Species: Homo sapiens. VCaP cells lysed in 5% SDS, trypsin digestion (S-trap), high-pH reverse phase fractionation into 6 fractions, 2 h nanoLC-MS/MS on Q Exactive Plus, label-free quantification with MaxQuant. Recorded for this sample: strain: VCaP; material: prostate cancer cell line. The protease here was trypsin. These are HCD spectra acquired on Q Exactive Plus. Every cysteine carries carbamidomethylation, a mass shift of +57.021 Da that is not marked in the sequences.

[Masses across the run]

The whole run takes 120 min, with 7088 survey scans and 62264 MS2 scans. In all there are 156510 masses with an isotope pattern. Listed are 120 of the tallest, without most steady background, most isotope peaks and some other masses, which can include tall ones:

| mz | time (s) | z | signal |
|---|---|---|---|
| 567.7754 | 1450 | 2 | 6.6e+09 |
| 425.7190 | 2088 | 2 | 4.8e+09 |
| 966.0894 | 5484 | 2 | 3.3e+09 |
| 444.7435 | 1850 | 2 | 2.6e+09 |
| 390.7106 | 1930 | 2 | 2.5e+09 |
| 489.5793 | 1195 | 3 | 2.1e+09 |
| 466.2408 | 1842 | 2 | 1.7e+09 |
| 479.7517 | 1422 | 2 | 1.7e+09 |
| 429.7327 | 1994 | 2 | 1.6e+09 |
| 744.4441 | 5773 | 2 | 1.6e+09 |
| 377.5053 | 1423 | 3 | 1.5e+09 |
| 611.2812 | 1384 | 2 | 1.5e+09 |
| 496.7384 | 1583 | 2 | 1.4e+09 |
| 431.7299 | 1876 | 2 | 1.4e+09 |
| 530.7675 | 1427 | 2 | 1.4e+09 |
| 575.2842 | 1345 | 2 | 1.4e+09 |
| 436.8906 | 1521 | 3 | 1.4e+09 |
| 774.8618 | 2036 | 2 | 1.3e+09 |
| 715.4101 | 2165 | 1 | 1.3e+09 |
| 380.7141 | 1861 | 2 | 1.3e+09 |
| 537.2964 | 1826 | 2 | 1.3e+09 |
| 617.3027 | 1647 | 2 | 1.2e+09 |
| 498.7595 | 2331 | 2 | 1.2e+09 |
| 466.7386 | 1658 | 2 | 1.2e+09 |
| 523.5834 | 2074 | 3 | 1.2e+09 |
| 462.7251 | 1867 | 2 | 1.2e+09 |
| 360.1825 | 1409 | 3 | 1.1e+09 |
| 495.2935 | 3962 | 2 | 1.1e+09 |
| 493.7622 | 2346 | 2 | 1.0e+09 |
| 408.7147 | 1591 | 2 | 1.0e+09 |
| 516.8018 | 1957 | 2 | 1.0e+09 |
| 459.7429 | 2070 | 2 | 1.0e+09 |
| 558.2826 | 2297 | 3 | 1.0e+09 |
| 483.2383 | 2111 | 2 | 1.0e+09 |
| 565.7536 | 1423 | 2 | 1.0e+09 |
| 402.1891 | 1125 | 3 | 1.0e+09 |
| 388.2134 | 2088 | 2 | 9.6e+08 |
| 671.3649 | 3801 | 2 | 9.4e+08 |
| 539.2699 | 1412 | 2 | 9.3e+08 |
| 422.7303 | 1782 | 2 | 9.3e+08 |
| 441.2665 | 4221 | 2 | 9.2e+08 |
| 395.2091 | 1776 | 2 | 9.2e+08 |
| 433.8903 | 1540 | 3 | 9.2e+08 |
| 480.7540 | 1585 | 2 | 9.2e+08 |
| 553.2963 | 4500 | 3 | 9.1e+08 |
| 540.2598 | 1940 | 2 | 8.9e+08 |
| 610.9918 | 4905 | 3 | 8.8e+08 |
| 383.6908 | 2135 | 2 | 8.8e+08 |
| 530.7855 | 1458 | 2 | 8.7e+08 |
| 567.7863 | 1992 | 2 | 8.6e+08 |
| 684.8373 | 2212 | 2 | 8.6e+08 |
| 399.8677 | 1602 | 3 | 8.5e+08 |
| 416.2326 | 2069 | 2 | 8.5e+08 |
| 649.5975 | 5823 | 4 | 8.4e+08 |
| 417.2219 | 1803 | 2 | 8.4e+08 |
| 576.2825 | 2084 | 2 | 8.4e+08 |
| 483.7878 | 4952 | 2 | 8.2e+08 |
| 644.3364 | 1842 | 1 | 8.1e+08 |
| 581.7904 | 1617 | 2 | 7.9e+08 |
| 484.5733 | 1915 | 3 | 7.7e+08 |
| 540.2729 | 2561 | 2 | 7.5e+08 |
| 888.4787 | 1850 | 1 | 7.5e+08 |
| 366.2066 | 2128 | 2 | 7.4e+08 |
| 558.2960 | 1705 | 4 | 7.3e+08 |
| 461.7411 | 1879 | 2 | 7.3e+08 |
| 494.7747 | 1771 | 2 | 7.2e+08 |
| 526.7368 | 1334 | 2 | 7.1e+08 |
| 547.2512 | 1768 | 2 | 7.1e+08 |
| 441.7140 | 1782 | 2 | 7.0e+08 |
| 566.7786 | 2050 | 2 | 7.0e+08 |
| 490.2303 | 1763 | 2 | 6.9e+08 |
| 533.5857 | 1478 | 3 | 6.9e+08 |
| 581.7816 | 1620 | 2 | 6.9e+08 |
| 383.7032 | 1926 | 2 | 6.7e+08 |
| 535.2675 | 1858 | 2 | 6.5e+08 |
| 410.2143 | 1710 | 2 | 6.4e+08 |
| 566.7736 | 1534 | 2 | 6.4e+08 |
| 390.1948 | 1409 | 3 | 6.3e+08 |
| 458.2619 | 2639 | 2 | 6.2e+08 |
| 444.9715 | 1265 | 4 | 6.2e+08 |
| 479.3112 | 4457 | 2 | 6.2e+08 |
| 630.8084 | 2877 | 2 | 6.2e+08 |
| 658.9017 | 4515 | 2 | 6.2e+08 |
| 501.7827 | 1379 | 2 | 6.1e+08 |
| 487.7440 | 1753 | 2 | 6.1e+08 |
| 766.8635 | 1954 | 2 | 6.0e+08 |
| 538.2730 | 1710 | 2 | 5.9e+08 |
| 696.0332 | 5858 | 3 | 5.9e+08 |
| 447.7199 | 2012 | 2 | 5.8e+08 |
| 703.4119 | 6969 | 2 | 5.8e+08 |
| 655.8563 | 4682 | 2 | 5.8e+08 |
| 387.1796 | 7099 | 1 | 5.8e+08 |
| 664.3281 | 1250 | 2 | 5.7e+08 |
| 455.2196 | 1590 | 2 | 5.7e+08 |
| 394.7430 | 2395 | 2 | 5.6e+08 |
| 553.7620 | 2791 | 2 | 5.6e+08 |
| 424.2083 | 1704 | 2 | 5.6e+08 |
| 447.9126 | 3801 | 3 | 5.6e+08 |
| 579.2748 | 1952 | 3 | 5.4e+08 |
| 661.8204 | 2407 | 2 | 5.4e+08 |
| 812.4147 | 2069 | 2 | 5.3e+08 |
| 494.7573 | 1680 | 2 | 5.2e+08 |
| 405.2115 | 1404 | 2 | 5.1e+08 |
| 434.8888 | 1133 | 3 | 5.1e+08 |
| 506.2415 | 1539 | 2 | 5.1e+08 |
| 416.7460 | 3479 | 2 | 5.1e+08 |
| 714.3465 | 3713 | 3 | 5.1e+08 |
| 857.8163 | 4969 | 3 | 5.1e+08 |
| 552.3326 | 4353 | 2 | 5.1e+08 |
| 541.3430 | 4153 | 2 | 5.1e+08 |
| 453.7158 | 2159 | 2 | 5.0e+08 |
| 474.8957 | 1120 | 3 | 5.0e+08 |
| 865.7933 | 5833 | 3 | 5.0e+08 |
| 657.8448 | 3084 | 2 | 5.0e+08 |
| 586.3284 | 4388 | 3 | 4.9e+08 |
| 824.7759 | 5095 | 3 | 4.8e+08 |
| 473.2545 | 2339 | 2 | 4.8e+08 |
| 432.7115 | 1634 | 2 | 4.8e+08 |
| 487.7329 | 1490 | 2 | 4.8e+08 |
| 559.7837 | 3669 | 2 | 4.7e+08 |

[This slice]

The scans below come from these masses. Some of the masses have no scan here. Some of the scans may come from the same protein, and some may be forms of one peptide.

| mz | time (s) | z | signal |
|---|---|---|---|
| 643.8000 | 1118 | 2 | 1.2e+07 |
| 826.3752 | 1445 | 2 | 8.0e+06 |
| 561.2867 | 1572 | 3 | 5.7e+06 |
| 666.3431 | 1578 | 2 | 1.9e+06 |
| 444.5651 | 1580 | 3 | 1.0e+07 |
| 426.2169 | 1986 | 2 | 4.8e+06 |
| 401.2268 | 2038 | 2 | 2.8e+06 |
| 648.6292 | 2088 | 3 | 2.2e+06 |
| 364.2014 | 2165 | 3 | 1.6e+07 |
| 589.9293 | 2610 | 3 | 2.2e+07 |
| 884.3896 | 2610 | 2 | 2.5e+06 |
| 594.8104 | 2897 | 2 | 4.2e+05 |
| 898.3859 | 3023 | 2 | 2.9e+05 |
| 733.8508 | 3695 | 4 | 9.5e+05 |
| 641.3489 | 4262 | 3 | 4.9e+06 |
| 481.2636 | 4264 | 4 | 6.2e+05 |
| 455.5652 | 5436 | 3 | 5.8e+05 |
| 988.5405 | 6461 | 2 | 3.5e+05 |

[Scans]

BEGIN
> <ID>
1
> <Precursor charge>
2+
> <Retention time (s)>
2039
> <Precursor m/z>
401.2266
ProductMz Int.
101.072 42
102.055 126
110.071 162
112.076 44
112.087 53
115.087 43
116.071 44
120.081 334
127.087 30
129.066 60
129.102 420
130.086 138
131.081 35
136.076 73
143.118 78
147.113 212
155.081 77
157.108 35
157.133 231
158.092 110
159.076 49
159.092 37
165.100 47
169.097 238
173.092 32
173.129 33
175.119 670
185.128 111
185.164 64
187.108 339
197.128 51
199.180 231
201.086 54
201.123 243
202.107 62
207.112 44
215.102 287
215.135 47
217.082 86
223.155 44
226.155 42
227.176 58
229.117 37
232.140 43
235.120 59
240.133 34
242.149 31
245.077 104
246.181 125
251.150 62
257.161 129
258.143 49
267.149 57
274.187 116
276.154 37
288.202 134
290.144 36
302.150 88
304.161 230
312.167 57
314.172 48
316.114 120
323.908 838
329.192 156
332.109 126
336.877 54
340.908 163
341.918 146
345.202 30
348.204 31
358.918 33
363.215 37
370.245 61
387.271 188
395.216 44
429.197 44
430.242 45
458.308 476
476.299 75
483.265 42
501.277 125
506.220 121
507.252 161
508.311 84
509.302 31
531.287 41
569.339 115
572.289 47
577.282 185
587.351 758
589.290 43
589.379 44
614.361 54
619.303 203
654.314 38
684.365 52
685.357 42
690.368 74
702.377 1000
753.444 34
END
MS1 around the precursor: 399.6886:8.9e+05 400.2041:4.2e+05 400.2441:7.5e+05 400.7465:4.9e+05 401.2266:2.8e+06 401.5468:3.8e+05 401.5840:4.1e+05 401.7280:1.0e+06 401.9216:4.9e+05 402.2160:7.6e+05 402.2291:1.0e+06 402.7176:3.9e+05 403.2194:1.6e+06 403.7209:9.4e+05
Likeliest peptide: VDEALVR
Posterior probability: 0.99
Next best: none in contention
Protein: Mediator of RNA polymerase II transcription subunit 13-like (MED13L, Q71F56)
Fragment assignments:
- y6, 702.377
- y5, 587.351
- y1, 175.119
- y4, 458.308
- a2, 187.108
- b2, 215.102
- y3, 387.271
- y2-17, 257.161
- E immonium, 102.055
- int(DEA), 316.114
- y2, 274.187
- y5-18, 569.339
- y1-17, 158.092
- y3-17, 370.245
- R-17 immonium, 112.087
- y6-18, 684.365
- int(EAL), 314.172
- int(DEAL), 429.197
- y6-17, 685.357
- y1-18, 157.108

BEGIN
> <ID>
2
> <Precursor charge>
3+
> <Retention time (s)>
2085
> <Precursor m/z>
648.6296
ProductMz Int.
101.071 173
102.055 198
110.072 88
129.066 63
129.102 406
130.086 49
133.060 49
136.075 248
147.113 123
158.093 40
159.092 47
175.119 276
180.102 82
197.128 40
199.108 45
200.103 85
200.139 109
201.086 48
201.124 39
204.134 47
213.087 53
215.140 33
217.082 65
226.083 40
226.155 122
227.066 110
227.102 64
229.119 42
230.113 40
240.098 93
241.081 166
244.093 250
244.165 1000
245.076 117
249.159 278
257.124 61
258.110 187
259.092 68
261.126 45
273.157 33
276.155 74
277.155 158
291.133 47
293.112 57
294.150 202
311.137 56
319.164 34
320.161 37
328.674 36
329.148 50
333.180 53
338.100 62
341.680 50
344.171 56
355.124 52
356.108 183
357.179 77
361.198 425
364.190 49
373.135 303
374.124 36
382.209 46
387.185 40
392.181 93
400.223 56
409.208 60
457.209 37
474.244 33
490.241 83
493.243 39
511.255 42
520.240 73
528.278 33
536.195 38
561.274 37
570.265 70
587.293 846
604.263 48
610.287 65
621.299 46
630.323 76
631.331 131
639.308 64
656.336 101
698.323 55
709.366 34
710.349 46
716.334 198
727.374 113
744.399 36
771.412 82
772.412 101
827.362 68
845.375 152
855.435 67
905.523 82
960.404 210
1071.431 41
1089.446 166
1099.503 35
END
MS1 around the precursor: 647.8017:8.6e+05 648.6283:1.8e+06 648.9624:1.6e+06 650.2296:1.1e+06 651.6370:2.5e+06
Likeliest peptide: AKAEQQAQEDEEPEWR
Posterior probability: 0.98
Next best: none in contention
Protein: RalA-binding protein 1 (RALBP1, Q15311)
Fragment assignments:
- y4, 587.293
- y2, 361.198
- int(QED), 373.135
- y1, 175.119
- y7, 960.404
- y4^2, 294.150
- y5, 716.334
- E immonium, 102.055
- Q immonium, 101.071
- y8, 1089.446
- y6, 845.375
- b7, 727.374
- b2, 200.139
- b6, 656.336
- y3, 490.241
- y4-17, 570.265
- y6-18, 827.362
- b8, 855.435
- b6-17, 639.308
- int(AEQ-18), 311.137
- y2-17, 344.171
- b4, 400.223
- y5-18, 698.323
- int(QED-18), 355.124
- int(AEQ), 329.148
- b7^2, 364.190
- W immonium, 159.092
- b4-18, 382.209
- b7-17, 710.349
- b5-17, 511.255
- y8-18, 1071.431
- y1-17, 158.093
- b6-17^2, 320.161
- b6^2, 328.674
- b10, 1099.503
- b7-18, 709.366
- b5, 528.278

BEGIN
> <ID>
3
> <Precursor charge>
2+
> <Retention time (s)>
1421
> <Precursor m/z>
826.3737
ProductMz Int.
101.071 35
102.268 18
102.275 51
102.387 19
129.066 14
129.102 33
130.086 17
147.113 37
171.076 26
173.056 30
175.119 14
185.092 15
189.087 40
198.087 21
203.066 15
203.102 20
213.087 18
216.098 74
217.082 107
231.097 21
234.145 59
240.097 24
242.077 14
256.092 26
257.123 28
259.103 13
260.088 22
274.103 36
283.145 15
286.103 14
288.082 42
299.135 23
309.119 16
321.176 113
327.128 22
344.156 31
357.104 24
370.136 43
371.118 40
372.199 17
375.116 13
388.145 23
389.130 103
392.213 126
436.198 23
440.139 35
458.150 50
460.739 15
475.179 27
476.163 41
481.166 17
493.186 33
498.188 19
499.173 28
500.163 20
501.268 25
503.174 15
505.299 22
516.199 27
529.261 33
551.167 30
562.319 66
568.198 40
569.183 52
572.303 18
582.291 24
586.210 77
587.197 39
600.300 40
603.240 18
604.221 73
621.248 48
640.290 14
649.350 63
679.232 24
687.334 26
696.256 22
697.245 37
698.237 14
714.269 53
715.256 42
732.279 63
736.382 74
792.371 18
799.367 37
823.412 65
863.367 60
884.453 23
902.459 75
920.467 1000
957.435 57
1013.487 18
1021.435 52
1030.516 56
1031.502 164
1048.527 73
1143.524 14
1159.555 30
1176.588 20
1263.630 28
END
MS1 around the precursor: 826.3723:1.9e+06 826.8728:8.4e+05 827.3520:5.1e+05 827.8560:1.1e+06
Likeliest peptide: TN[Deamidated]GDSQQPSSSGLASSK
Posterior probability: 0.95
Next best: none in contention
Protein: Nuclear pore complex protein Nup50 (NUP50, Q9UKX7)
Fragment assignments:
- y10, 920.467
- y11-17, 1031.502
- y4, 392.213
- y3, 321.176
- b2, 217.082
- b4, 389.130
- b6-18, 586.210
- y10-18, 902.459
- int(SQ), 216.098
- y8, 736.382
- b6, 604.221
- y11, 1048.527
- y6, 562.319
- y9, 823.412
- y7, 649.350
- b7, 732.279
- y2, 234.145
- y11-18, 1030.516
- b7-18, 714.269
- b5-18, 458.150
- int(N[Deamidated]GD), 288.082
- b7-17, 715.256
- b5, 476.163
- a2, 189.087
- b4-18, 371.118
- b6-17, 587.197
- y1, 147.113
- b3, 274.103
- Q immonium, 101.071
- y1-18, 129.102
- int(PSSSGL), 529.261
- int(SQQ), 344.156
- y12-17, 1159.555
- int(N[Deamidated]G), 173.056
- int(QQ), 257.123
- b3-18, 256.092
- int(GDSQ), 388.145
- y5, 505.299
- int(GDS), 260.088
- int(SQ-18), 198.087
- y12, 1176.588
- y1-17, 130.086
- y10^2, 460.739
- int(PS), 185.092
- int(DS), 203.066
- int(GDS-18), 242.077
- int(N[Deamidated]GDS), 375.116

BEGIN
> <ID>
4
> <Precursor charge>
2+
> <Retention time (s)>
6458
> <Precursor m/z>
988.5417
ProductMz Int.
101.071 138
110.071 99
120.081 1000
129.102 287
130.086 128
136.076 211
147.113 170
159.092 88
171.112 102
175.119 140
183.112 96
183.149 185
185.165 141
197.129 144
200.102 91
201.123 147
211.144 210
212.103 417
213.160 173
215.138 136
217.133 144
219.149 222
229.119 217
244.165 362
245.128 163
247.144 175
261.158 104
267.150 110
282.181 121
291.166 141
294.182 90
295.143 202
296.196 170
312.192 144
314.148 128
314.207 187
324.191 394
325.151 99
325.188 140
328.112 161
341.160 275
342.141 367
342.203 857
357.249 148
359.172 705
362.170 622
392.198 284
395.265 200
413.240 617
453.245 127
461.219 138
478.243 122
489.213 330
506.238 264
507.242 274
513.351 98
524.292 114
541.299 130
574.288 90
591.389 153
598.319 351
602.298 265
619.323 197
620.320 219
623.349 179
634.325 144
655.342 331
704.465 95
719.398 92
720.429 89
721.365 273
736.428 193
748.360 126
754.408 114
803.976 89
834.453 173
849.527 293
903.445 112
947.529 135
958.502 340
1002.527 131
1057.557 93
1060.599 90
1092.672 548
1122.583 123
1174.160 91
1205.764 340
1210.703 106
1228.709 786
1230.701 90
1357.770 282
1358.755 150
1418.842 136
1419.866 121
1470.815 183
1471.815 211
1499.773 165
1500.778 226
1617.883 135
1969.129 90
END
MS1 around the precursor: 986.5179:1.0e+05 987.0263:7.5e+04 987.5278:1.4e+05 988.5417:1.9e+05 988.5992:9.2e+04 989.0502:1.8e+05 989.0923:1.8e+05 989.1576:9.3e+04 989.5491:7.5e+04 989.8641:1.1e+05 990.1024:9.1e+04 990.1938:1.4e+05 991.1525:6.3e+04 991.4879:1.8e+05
Likeliest peptide: NPFFLEPAIIITITDGSK
Posterior probability: 0.99
Next best: none in contention
Protein: Integrator complex subunit 6 (INTS6, Q9UL03)
Fragment assignments:
- F immonium, 120.081
- y12, 1228.709
- b3, 359.172
- b2, 212.103
- b3-17, 342.141
- b4-17, 489.213
- y1-18, 129.102
- int(PFF), 392.198
- y13, 1357.770
- b3-18, 341.160
- y5, 507.242
- y7, 721.365
- b5-17, 602.298
- b4, 506.238
- y6, 620.320
- y14 isotope, 1471.815
- int(PAII), 395.265
- b5, 619.323
- y14, 1470.815
- y8, 834.453
- y1, 147.113
- int(PFFLE), 634.325
- y3, 291.166
- y9, 947.529
- y15, 1617.883
- y1-17, 130.086
- b6, 748.360
- a4, 478.243
- int(PAI), 282.181
- y12-18, 1210.703

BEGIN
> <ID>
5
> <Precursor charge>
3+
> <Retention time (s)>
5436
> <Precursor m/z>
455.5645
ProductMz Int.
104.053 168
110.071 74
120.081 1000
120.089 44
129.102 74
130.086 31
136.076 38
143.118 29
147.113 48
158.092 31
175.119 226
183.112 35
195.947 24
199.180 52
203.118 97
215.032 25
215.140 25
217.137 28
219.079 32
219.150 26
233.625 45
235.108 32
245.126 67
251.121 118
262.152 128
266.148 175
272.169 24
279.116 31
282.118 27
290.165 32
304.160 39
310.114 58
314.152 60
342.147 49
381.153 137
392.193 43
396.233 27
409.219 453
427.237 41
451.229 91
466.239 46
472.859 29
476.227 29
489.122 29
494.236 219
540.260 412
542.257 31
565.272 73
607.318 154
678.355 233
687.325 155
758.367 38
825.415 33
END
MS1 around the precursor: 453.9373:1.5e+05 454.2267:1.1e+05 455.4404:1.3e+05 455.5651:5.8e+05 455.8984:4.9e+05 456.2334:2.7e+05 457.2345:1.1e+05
Likeliest peptide: N[Deamidated]GHALLAFMFSR
Posterior probability: 0.98
Next best: none in contention
Protein: Protein TANC1 (TANC1, Q9C0D5)
Fragment assignments:
- F immonium, 120.081
- y3, 409.219
- y4, 540.260
- b7, 678.355
- y1, 175.119
- b5, 494.236
- M immonium, 104.053
- y5, 687.325
- b6, 607.318
- b4, 381.153
- y2, 262.152
- int(FM-28), 251.121
- H immonium, 110.071
- y2-17, 245.126
- b3, 310.114
- a5, 466.239
- y3-17, 392.193
- b6^2, 304.160
- y6, 758.367
- b8, 825.415
- int(FS), 235.108
- y1-17, 158.092
- int(FM), 279.116
- b5-18, 476.227
- a3, 282.118

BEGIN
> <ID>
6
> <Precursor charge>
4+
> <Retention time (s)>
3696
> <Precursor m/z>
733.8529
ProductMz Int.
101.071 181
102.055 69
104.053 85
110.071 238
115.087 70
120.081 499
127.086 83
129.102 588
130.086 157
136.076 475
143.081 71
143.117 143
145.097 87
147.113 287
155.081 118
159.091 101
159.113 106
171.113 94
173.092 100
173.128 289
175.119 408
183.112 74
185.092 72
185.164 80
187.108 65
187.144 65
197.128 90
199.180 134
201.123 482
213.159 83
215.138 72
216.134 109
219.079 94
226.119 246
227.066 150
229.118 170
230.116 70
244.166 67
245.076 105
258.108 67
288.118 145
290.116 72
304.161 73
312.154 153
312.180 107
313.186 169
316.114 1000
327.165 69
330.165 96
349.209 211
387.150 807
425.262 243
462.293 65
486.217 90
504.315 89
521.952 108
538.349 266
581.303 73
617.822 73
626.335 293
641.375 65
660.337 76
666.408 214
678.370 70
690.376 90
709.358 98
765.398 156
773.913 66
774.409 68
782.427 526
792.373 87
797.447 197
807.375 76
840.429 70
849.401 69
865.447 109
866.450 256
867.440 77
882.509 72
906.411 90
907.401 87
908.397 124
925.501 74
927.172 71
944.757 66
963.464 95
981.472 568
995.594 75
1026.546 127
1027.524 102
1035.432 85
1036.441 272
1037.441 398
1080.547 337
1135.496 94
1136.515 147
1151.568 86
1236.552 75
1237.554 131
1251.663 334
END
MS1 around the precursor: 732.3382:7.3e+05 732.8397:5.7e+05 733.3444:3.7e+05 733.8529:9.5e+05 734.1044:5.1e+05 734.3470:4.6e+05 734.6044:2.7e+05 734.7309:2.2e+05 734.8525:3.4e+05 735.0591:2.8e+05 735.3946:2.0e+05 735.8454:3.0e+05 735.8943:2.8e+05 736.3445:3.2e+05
Likeliest peptide: none found

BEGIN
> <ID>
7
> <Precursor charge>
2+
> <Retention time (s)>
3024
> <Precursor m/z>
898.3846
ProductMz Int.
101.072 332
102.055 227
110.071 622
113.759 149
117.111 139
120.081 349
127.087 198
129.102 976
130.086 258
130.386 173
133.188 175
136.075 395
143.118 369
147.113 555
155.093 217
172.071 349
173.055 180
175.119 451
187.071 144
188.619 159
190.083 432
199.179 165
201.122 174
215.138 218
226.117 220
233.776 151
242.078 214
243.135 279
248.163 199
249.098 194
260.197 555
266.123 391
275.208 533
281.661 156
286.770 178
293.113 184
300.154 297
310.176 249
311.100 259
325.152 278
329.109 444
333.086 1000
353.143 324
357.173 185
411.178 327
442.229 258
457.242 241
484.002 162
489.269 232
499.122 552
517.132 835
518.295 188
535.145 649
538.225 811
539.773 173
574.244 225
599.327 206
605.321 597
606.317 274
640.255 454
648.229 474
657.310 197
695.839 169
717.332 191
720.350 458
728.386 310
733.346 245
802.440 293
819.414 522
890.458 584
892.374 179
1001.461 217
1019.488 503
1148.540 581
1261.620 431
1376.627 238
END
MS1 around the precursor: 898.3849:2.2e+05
Likeliest peptide: [Formyl]-SGCSDLEEAVDSGADKK
Posterior probability: 0.90
Next best: none in contention
Protein: Golgi-specific brefeldin A-resistance guanine nucleotide exchange factor 1 (GBF1, Q92538)
Fragment assignments:
- b3, 333.086
- y1-18, 129.102
- b5-18, 517.132
- b5, 535.145
- y6, 605.321
- y9, 890.458
- y11, 1148.540
- y1, 147.113
- y2, 275.208
- y8, 819.414
- y10, 1019.488
- b6, 648.229
- y7, 720.350
- y12, 1261.620
- int(EAV), 300.154
- y1-17, 130.086
- E immonium, 102.055
- y5, 518.295
- b2, 173.055

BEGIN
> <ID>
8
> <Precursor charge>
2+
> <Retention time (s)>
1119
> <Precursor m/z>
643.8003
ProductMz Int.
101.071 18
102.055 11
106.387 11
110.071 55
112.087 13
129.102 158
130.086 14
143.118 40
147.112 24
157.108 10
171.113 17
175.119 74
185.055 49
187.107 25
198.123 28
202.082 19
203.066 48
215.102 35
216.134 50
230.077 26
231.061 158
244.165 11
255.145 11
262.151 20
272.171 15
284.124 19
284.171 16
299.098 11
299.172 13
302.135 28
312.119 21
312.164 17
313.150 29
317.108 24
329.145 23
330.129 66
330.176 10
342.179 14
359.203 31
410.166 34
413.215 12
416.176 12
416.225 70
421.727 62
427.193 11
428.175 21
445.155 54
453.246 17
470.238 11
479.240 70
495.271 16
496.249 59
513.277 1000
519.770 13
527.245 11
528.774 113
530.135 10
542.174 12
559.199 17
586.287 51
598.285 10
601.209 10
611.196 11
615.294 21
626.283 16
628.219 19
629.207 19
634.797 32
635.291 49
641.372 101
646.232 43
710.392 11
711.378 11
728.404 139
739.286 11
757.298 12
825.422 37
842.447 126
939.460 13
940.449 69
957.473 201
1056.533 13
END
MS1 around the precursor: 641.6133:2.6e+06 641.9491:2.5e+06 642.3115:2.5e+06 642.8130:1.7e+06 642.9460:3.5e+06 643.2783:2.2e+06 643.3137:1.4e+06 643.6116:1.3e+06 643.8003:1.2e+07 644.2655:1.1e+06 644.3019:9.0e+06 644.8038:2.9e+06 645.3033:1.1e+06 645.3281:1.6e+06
Likeliest peptide: DDVDNSKPGPSR
Posterior probability: 0.99
Next best: none in contention
Protein: Golgi-specific brefeldin A-resistance guanine nucleotide exchange factor 1 (GBF1, Q92538)
Fragment assignments:
- y5, 513.277
- y9, 957.473
- b2, 231.061
- y7, 728.404
- y8, 842.447
- y10^2, 528.774
- y6, 641.372
- y1, 175.119
- y4, 416.225
- y9^2, 479.240
- y9-17, 940.449
- b3, 330.129
- y8^2, 421.727
- y5-17, 496.249
- b4, 445.155
- y11^2, 586.287
- int(SK), 216.134
- p-17^2, 635.291
- a2, 203.066
- b6, 646.232
- y8-17, 825.422
- int(DV), 215.102
- p-18^2, 634.797
- y3, 359.203
- a3, 302.135
- int(SK-18), 198.123
- int(DN), 230.077
- int(DV-28), 187.107
- int(DNS), 317.108
- int(VDN), 329.145
- b3-18, 312.119
- y2, 262.151
- b6-17, 629.207
- b6-18, 628.219
- int(NS), 202.082
- int(NSK-18), 312.164
- b5, 559.199
- y5-18, 495.271
- y3-17, 342.179
- y9-18, 939.460
- y10, 1056.533
- y10-18^2, 519.770
- R-17 immonium, 112.087
- y8-17^2, 413.215
- b7-17, 757.298
- b5-17, 542.174
- int(VDNS), 416.176
- y7-17, 711.378
- y7-18, 710.392
- y9-18^2, 470.238
- int(DNS-18), 299.098
- y1-18, 157.108
- int(NSK), 330.176

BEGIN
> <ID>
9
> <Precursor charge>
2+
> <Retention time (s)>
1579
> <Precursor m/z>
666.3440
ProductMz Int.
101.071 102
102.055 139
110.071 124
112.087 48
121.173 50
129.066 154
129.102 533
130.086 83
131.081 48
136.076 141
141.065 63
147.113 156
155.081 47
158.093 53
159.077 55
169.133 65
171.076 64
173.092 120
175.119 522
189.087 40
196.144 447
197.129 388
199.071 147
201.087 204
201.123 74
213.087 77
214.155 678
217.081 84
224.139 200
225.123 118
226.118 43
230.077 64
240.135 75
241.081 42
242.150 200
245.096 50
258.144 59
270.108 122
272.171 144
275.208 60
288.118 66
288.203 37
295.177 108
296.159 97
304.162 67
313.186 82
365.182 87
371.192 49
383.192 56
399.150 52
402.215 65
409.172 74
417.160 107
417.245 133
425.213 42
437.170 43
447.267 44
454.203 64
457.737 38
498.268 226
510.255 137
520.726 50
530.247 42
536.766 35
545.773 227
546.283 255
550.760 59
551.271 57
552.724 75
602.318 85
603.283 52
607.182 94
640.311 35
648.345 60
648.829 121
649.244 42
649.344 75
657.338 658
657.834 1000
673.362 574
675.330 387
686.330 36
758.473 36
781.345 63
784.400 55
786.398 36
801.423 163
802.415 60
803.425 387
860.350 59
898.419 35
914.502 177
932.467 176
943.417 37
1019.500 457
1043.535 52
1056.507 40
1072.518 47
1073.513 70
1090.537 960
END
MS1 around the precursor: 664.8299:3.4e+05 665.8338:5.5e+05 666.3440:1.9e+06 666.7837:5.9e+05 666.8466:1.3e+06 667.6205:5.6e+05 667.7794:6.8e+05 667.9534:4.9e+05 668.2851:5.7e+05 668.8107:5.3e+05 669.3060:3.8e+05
Likeliest peptide: QIASEKEEIER
Posterior probability: 0.99
Next best: none in contention
Protein: RalA-binding protein 1 (RALBP1, Q15311)
Fragment assignments:
- p-17^2, 657.834
- y9, 1090.537
- a2, 214.155
- p-18^2, 657.338
- y1, 175.119
- y8, 1019.500
- y6, 803.425
- y5, 675.330
- y4, 546.283
- y9^2, 545.773
- b2-18, 224.139
- b2, 242.150
- y7, 932.467
- int(SE-18), 199.071
- E immonium, 102.055
- y8^2, 510.255
- y3, 417.245
- int(ASE-18), 270.108
- b2-17, 225.123
- b3-18, 295.177
- a1, 101.071
- b3-17, 296.159
- y10^2, 602.318
- int(SE), 217.081
- b3, 313.186
- int(EK-18), 240.135
- y9-17, 1073.513
- y2, 304.162
- int(ASE), 288.118
- y6^2, 402.215
- int(AS-18), 141.065
- int(EK), 258.144
- b4-17, 383.192
- int(AS), 159.077
- y1-17, 158.093
- R-17 immonium, 112.087
- int(AS-28), 131.081
- y9-18, 1072.518
- int(SE-28), 189.087
- b7, 786.398
- b8-17, 898.419
- y9-18^2, 536.766

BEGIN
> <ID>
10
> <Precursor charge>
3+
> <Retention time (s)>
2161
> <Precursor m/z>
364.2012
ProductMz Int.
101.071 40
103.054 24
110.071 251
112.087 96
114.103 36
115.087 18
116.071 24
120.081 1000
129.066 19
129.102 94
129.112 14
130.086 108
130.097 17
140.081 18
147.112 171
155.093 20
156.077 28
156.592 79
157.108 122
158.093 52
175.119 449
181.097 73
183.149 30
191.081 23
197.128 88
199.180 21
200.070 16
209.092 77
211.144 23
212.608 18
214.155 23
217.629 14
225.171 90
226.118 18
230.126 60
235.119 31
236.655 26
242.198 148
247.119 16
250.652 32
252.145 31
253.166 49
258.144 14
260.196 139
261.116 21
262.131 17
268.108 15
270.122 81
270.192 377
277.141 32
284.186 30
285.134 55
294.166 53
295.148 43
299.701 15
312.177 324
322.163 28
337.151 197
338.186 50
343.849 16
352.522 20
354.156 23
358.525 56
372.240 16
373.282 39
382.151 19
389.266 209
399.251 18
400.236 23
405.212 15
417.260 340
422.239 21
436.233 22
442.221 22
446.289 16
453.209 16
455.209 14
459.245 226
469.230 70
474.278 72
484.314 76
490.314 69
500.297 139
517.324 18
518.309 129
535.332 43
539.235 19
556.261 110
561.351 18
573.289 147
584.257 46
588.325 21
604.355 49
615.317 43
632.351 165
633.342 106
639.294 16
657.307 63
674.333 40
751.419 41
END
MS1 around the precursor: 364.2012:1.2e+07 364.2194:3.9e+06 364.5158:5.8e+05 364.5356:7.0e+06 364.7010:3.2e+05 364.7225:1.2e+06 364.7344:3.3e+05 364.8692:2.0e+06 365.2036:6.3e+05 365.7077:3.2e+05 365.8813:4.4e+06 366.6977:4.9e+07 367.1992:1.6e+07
Likeliest peptide: RLFTNFHR
Posterior probability: 0.65
Next best: RIFTNFHR, probability 0.35
Protein: Phosphatidylinositol transfer protein beta isoform (PITPNB, P48739) (or a close relative)
Fragment assignments (first sequence):
- F immonium, 120.081
- y1, 175.119
- b2, 270.192
- b3, 417.260
- y2, 312.177
- H immonium, 110.071
- y3, 459.245
- a3, 389.266
- b5, 632.351
- a2, 242.198
- y4, 573.289
- b4-18, 500.297
- b4, 518.309
- y1-18, 157.108
- y4-17, 556.261
- R-17 immonium, 112.087
- y2^2, 156.592
- a4, 490.314
- y5-17, 657.307
- y3^2, 230.126
- p-17^3, 358.525
- int(FH), 285.134
- y2-18, 294.166
- y1-17, 158.093
- a5, 604.355
- b2-17, 253.166
- y2-17, 295.148
- y5, 674.333
- b4-18^2, 250.652
- b3-17, 400.236
- y3-17, 442.221
- b3-18, 399.251
- a1, 129.112

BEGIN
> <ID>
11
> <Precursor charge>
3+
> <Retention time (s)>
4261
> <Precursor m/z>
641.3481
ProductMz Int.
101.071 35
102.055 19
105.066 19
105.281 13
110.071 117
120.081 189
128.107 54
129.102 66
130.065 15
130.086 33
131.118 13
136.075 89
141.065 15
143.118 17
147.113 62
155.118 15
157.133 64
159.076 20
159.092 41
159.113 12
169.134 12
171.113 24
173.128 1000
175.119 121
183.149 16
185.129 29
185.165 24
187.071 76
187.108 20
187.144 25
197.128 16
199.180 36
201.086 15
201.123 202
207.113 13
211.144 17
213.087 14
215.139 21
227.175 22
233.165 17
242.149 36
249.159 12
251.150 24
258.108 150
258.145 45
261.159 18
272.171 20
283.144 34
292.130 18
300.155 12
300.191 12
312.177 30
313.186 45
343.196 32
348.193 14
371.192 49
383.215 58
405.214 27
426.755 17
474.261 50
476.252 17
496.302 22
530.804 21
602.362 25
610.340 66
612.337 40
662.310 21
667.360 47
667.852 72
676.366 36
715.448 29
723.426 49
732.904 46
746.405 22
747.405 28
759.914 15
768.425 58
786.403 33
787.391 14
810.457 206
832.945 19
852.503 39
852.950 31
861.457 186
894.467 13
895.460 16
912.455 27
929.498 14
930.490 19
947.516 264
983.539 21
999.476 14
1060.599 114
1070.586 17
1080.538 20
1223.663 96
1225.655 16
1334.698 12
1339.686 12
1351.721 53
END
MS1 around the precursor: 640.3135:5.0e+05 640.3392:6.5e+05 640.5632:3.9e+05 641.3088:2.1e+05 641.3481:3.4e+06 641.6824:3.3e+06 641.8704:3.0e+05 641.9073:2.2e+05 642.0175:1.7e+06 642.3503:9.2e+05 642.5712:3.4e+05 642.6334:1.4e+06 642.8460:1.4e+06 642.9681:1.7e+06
Likeliest peptide: SIGEAIQYLHSINIAHR
Posterior probability: 0.99
Next best: none in contention
Protein: MAP kinase-activated protein kinase 2 (MAPKAPK2, P49137)
Fragment assignments:
- a2, 173.128
- y8, 947.516
- y7, 810.457
- b2, 201.123
- y15^2, 861.457
- int(GEA), 258.108
- y1, 175.119
- H immonium, 110.071
- y9, 1060.599
- y10, 1223.663
- Y immonium, 136.075
- int(GE), 187.071
- y11-17^2, 667.852
- y5, 610.340
- int(AI-28), 157.133
- y13^2, 768.425
- y3, 383.215
- y11, 1351.721
- y8^2, 474.261
- y6, 723.426
- int(IGEA), 371.192
- y11-18^2, 667.360
- y12^2, 732.904
- b3, 258.145
- int(AIQ), 313.186
- y10^2, 612.337
- int(IQ), 242.149
- y11^2, 676.366
- Q immonium, 101.071
- y15-17^2, 852.950
- y2, 312.177
- int(AI), 185.129
- int(IQY), 405.214
- int(IG), 171.113
- int(LH), 251.150
- y4, 496.302
- y9^2, 530.804
- int(GE-28), 159.076
- y8-17, 930.490
- E immonium, 102.055
- y14^2, 832.945
- int(QY), 292.130
- int(AIQY), 476.252
- int(IG-28), 143.118
- y13-17^2, 759.914
- int(EA), 201.086
- y8-18, 929.498
- int(IGE), 300.155
- y11-17, 1334.698

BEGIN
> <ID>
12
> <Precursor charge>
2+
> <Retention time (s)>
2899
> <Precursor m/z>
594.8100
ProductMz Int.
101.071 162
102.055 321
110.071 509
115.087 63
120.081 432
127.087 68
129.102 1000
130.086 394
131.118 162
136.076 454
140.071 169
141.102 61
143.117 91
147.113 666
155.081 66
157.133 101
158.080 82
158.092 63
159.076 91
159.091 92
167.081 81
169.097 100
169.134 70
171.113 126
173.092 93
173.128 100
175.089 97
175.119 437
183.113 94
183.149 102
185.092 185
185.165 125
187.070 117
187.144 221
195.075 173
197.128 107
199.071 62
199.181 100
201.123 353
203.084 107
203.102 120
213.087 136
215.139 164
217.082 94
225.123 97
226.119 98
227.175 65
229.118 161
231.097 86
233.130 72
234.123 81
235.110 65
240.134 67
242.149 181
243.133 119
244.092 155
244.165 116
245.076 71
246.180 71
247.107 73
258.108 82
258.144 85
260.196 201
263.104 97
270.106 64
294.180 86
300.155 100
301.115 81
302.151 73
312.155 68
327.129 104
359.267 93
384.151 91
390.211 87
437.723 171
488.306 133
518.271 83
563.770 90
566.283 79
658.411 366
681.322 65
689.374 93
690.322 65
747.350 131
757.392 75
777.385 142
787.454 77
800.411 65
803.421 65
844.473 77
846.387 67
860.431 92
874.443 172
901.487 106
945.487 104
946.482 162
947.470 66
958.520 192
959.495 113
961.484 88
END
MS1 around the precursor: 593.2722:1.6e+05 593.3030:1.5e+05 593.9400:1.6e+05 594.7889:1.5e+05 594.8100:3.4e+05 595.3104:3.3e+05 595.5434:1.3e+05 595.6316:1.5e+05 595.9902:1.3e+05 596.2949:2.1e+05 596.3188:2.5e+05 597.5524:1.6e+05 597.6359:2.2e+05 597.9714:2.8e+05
Likeliest peptide: ETGGGEGIEVLK
Posterior probability: 0.99
Next best: none in contention
Protein: Phosphatidylinositol transfer protein beta isoform (PITPNB, P48739)
Fragment assignments:
- y1-18, 129.102
- y1, 147.113
- y1-17, 130.086
- y6, 658.411
- a1, 102.055
- y2, 260.196
- y10, 958.520
- int(GGE), 244.092
- b2-18, 213.087
- y4, 488.306
- a2, 203.102
- y9, 901.487
- b4-18, 327.129
- int(EGI), 300.155
- y3, 359.267
- b5-18, 384.151
- b2, 231.097
- int(GGGE), 301.115
- y8, 844.473
- y7, 787.454
- b3-18, 270.106

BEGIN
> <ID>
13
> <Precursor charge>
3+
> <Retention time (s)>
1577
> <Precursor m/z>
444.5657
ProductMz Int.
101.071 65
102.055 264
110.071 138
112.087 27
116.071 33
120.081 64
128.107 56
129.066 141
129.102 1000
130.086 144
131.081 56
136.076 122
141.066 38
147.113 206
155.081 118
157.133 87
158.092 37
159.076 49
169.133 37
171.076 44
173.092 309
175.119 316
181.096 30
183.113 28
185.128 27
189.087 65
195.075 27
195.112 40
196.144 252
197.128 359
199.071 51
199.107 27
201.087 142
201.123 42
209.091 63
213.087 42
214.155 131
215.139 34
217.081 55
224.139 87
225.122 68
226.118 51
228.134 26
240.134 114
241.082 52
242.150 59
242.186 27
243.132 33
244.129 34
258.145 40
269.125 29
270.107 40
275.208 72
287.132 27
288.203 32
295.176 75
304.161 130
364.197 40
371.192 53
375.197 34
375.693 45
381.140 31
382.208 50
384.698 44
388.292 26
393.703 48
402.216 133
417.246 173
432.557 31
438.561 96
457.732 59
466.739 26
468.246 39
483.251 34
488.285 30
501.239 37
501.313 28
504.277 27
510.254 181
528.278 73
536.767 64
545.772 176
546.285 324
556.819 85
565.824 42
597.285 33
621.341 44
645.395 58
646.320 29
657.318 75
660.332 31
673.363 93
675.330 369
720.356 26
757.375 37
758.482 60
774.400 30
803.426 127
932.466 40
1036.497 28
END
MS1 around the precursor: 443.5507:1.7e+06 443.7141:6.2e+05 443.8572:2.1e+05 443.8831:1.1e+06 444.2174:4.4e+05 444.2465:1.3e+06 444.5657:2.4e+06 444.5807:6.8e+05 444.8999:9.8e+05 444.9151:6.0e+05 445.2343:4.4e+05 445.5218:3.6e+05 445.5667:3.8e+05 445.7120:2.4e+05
Same neutral mass as scan 9, at another charge and at about the same time. Shared peaks include scan 9's y3, y4, y5, y6, y6^2, y7, y8^2 and y9^2.
Likeliest peptide: QIASEKEEIER
Posterior probability: 0.99
Next best: none in contention
Protein: RalA-binding protein 1 (RALBP1, Q15311)
Fragment assignments:
- y5, 675.330
- y4, 546.285
- y1, 175.119
- E immonium, 102.055
- y8^2, 510.254
- y9^2, 545.772
- y3, 417.246
- y6^2, 402.216
- a2, 214.155
- y2, 304.161
- y6, 803.426
- p-18^3, 438.561
- b2-18, 224.139
- b3-18, 295.176
- y5-18, 657.318
- y4-18, 528.278
- b2-17, 225.122
- a1, 101.071
- y9-18^2, 536.767
- y7-18^2, 457.732
- b2, 242.150
- b4-18, 382.208
- b7^2, 393.703
- b7-18^2, 384.698
- y7, 932.466
- y1-17, 158.092
- R-17 immonium, 112.087
- y2-17, 287.132
- y7^2, 466.739

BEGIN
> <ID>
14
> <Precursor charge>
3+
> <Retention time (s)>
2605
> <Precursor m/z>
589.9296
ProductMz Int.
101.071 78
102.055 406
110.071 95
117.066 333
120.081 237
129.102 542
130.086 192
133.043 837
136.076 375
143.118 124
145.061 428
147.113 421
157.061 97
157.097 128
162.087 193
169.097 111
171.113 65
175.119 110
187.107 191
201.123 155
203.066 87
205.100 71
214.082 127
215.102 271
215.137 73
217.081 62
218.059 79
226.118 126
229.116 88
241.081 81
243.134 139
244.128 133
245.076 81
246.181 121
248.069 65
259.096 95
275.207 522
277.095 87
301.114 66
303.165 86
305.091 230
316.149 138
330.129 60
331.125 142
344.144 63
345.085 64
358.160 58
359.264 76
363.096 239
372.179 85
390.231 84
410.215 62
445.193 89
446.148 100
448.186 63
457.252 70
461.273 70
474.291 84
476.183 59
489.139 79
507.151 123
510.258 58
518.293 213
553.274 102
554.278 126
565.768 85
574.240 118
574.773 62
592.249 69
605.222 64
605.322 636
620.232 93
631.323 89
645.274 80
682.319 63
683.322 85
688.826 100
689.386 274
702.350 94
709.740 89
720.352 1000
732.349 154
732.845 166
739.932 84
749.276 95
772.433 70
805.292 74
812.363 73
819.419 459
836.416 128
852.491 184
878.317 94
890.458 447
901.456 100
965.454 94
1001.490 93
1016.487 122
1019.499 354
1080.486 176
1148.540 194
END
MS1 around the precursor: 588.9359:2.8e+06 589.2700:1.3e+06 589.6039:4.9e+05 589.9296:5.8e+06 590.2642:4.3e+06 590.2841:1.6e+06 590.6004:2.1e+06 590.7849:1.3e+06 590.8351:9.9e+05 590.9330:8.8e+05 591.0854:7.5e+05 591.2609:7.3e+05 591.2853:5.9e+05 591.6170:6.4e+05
Relative to scan 7, this peptide measures about 27.99 Da lighter. The peaks in common include scan 7's y2, y5, y6, y7, y8, y9, y10 and y11. Moved by the same mass: scan 7's b3 to 305.091, b5 to 507.151, b6 to 620.232.
Likeliest peptide: SGCSDLEEAVDSGADKK
Posterior probability: 0.99
Next best: none in contention
Protein: Golgi-specific brefeldin A-resistance guanine nucleotide exchange factor 1 (GBF1, Q92538)
Fragment assignments:
- y7, 720.352
- C(cam) immonium, 133.043
- y6, 605.322
- y1-18, 129.102
- y2, 275.207
- y8, 819.419
- y9, 890.458
- b2, 145.061
- y1, 147.113
- E immonium, 102.055
- y10, 1019.499
- a2, 117.066
- int(VD), 215.102
- int(CSD), 363.096
- b3, 305.091
- y5, 518.293
- y11, 1148.540
- y1-17, 130.086
- y3-17^2, 187.107
- y14^2 isotope, 732.845
- int(DL-28), 201.123
- y14^2, 732.349
- int(DSGA), 331.125
- int(LE), 243.134
- int(SDL), 316.149
- int(DK), 244.128
- int(AV-28), 143.118
- b5, 507.151
- y13^2, 688.826
- b7, 749.276
- b8, 878.317
- b6, 620.232
- y10-18, 1001.490
- int(SDLE), 445.193
- y12^2, 631.323
- int(DL), 229.116
- int(SD), 203.066
- a3, 277.095
- y6^2, 303.165
- y11-18^2, 565.768
- int(LEE), 372.179
- y3, 390.231
- b5-18, 489.139
- int(GC), 218.059
- y15^2, 812.363
- int(LE-28), 215.137
- y4, 461.273
- int(AV), 171.113
- int(CS), 248.069
- int(CSD-18), 345.085
- y11^2, 574.773
- y8^2, 410.215
- int(EEA), 330.129
- int(CSDL), 476.183
- int(DLE), 358.160
- y10^2, 510.258

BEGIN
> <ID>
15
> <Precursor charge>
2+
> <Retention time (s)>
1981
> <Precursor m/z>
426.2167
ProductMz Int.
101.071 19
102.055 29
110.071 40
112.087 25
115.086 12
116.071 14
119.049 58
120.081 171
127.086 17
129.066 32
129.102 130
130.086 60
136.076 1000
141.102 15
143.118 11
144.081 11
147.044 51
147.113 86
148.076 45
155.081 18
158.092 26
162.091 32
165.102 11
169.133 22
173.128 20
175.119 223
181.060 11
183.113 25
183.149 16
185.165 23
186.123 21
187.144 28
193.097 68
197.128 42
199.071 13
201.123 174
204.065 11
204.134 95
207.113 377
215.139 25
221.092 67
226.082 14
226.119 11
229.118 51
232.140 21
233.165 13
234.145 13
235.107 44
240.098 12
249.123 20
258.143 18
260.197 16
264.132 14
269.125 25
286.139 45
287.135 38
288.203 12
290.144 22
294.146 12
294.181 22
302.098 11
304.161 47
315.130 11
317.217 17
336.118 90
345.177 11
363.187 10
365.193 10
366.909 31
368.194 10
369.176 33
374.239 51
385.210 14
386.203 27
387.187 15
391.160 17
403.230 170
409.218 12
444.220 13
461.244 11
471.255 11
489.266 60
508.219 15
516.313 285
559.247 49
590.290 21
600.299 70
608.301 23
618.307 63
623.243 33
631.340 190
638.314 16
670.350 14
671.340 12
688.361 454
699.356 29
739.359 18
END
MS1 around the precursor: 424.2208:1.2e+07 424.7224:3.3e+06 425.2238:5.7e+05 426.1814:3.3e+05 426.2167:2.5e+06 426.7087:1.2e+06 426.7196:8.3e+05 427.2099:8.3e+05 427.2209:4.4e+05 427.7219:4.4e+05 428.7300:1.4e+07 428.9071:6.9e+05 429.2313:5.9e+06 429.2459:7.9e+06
Likeliest peptide: YGDIVER
Posterior probability: 0.99
Next best: none in contention
Protein: DNA-directed RNA polymerase III subunit RPC1 (POLR3A, O14802)
Fragment assignments:
- Y immonium, 136.076
- y6, 688.361
- y4, 516.313
- y1, 175.119
- y5, 631.340
- int(DI-28), 201.123
- y3, 403.230
- b3, 336.118
- a2, 193.097
- b2, 221.092
- int(DI), 229.118
- y2, 304.161
- int(GDI), 286.139
- y2-17, 287.135
- E immonium, 102.055
- y3-17, 386.203
- y1-17, 158.092
- R-17 immonium, 112.087
- y6-18, 670.350
- int(GDIV), 385.210
- y6-17, 671.340

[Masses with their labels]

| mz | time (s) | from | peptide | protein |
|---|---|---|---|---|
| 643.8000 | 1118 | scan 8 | DDVDNSKPGPSR | GBF1 |
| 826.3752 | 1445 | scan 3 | TN[Deamidated]GDSQQPSSSGLASSK | NUP50 |
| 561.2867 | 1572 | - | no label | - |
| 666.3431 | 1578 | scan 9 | QIASEKEEIER | RALBP1 |
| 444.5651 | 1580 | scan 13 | QIASEKEEIER | RALBP1 |
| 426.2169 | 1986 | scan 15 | YGDIVER | POLR3A |
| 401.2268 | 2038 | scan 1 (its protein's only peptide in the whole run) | VDEALVR | MED13L (rests on one peptide) |
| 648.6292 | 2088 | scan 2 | AKAEQQAQEDEEPEWR | RALBP1 |
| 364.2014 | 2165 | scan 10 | RLFTNFHR (I or L uncertain) | PITPNB (or a close relative) |
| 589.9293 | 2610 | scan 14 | SGCSDLEEAVDSGADKK | GBF1 |
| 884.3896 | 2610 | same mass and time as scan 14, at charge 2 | SGCSDLEEAVDSGADKK | GBF1 |
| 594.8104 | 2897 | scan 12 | ETGGGEGIEVLK | PITPNB |
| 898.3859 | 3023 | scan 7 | [Formyl]-SGCSDLEEAVDSGADKK | GBF1 |
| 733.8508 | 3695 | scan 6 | no label | - |
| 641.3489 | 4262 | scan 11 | SIGEAIQYLHSINIAHR | MAPKAPK2 |
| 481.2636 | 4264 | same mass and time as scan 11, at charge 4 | SIGEAIQYLHSINIAHR | MAPKAPK2 |
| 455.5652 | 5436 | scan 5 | N[Deamidated]GHALLAFMFSR | TANC1 |
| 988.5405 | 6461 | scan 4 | NPFFLEPAIIITITDGSK | INTS6 |

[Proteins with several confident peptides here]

- Scans 2, 9 and 13: 2 peptides of RalA-binding protein 1 (RALBP1, Q15311). These scans cover residues 506-516 and 599-614 of its 655 residues.
- Scans 7, 8 and 14: 2 peptides of Golgi-specific brefeldin A-resistance guanine nucleotide exchange factor 1 (GBF1, Q92538). These scans cover residues 660-676 and 1353-1364 of its 1860 residues.
- Scans 10 and 12: 2 peptides of Phosphatidylinositol transfer protein beta isoform (PITPNB, P48739). These scans cover residues 33-44 and 219-226 of its 271 residues. 1 of the peptides could also come from a close relative.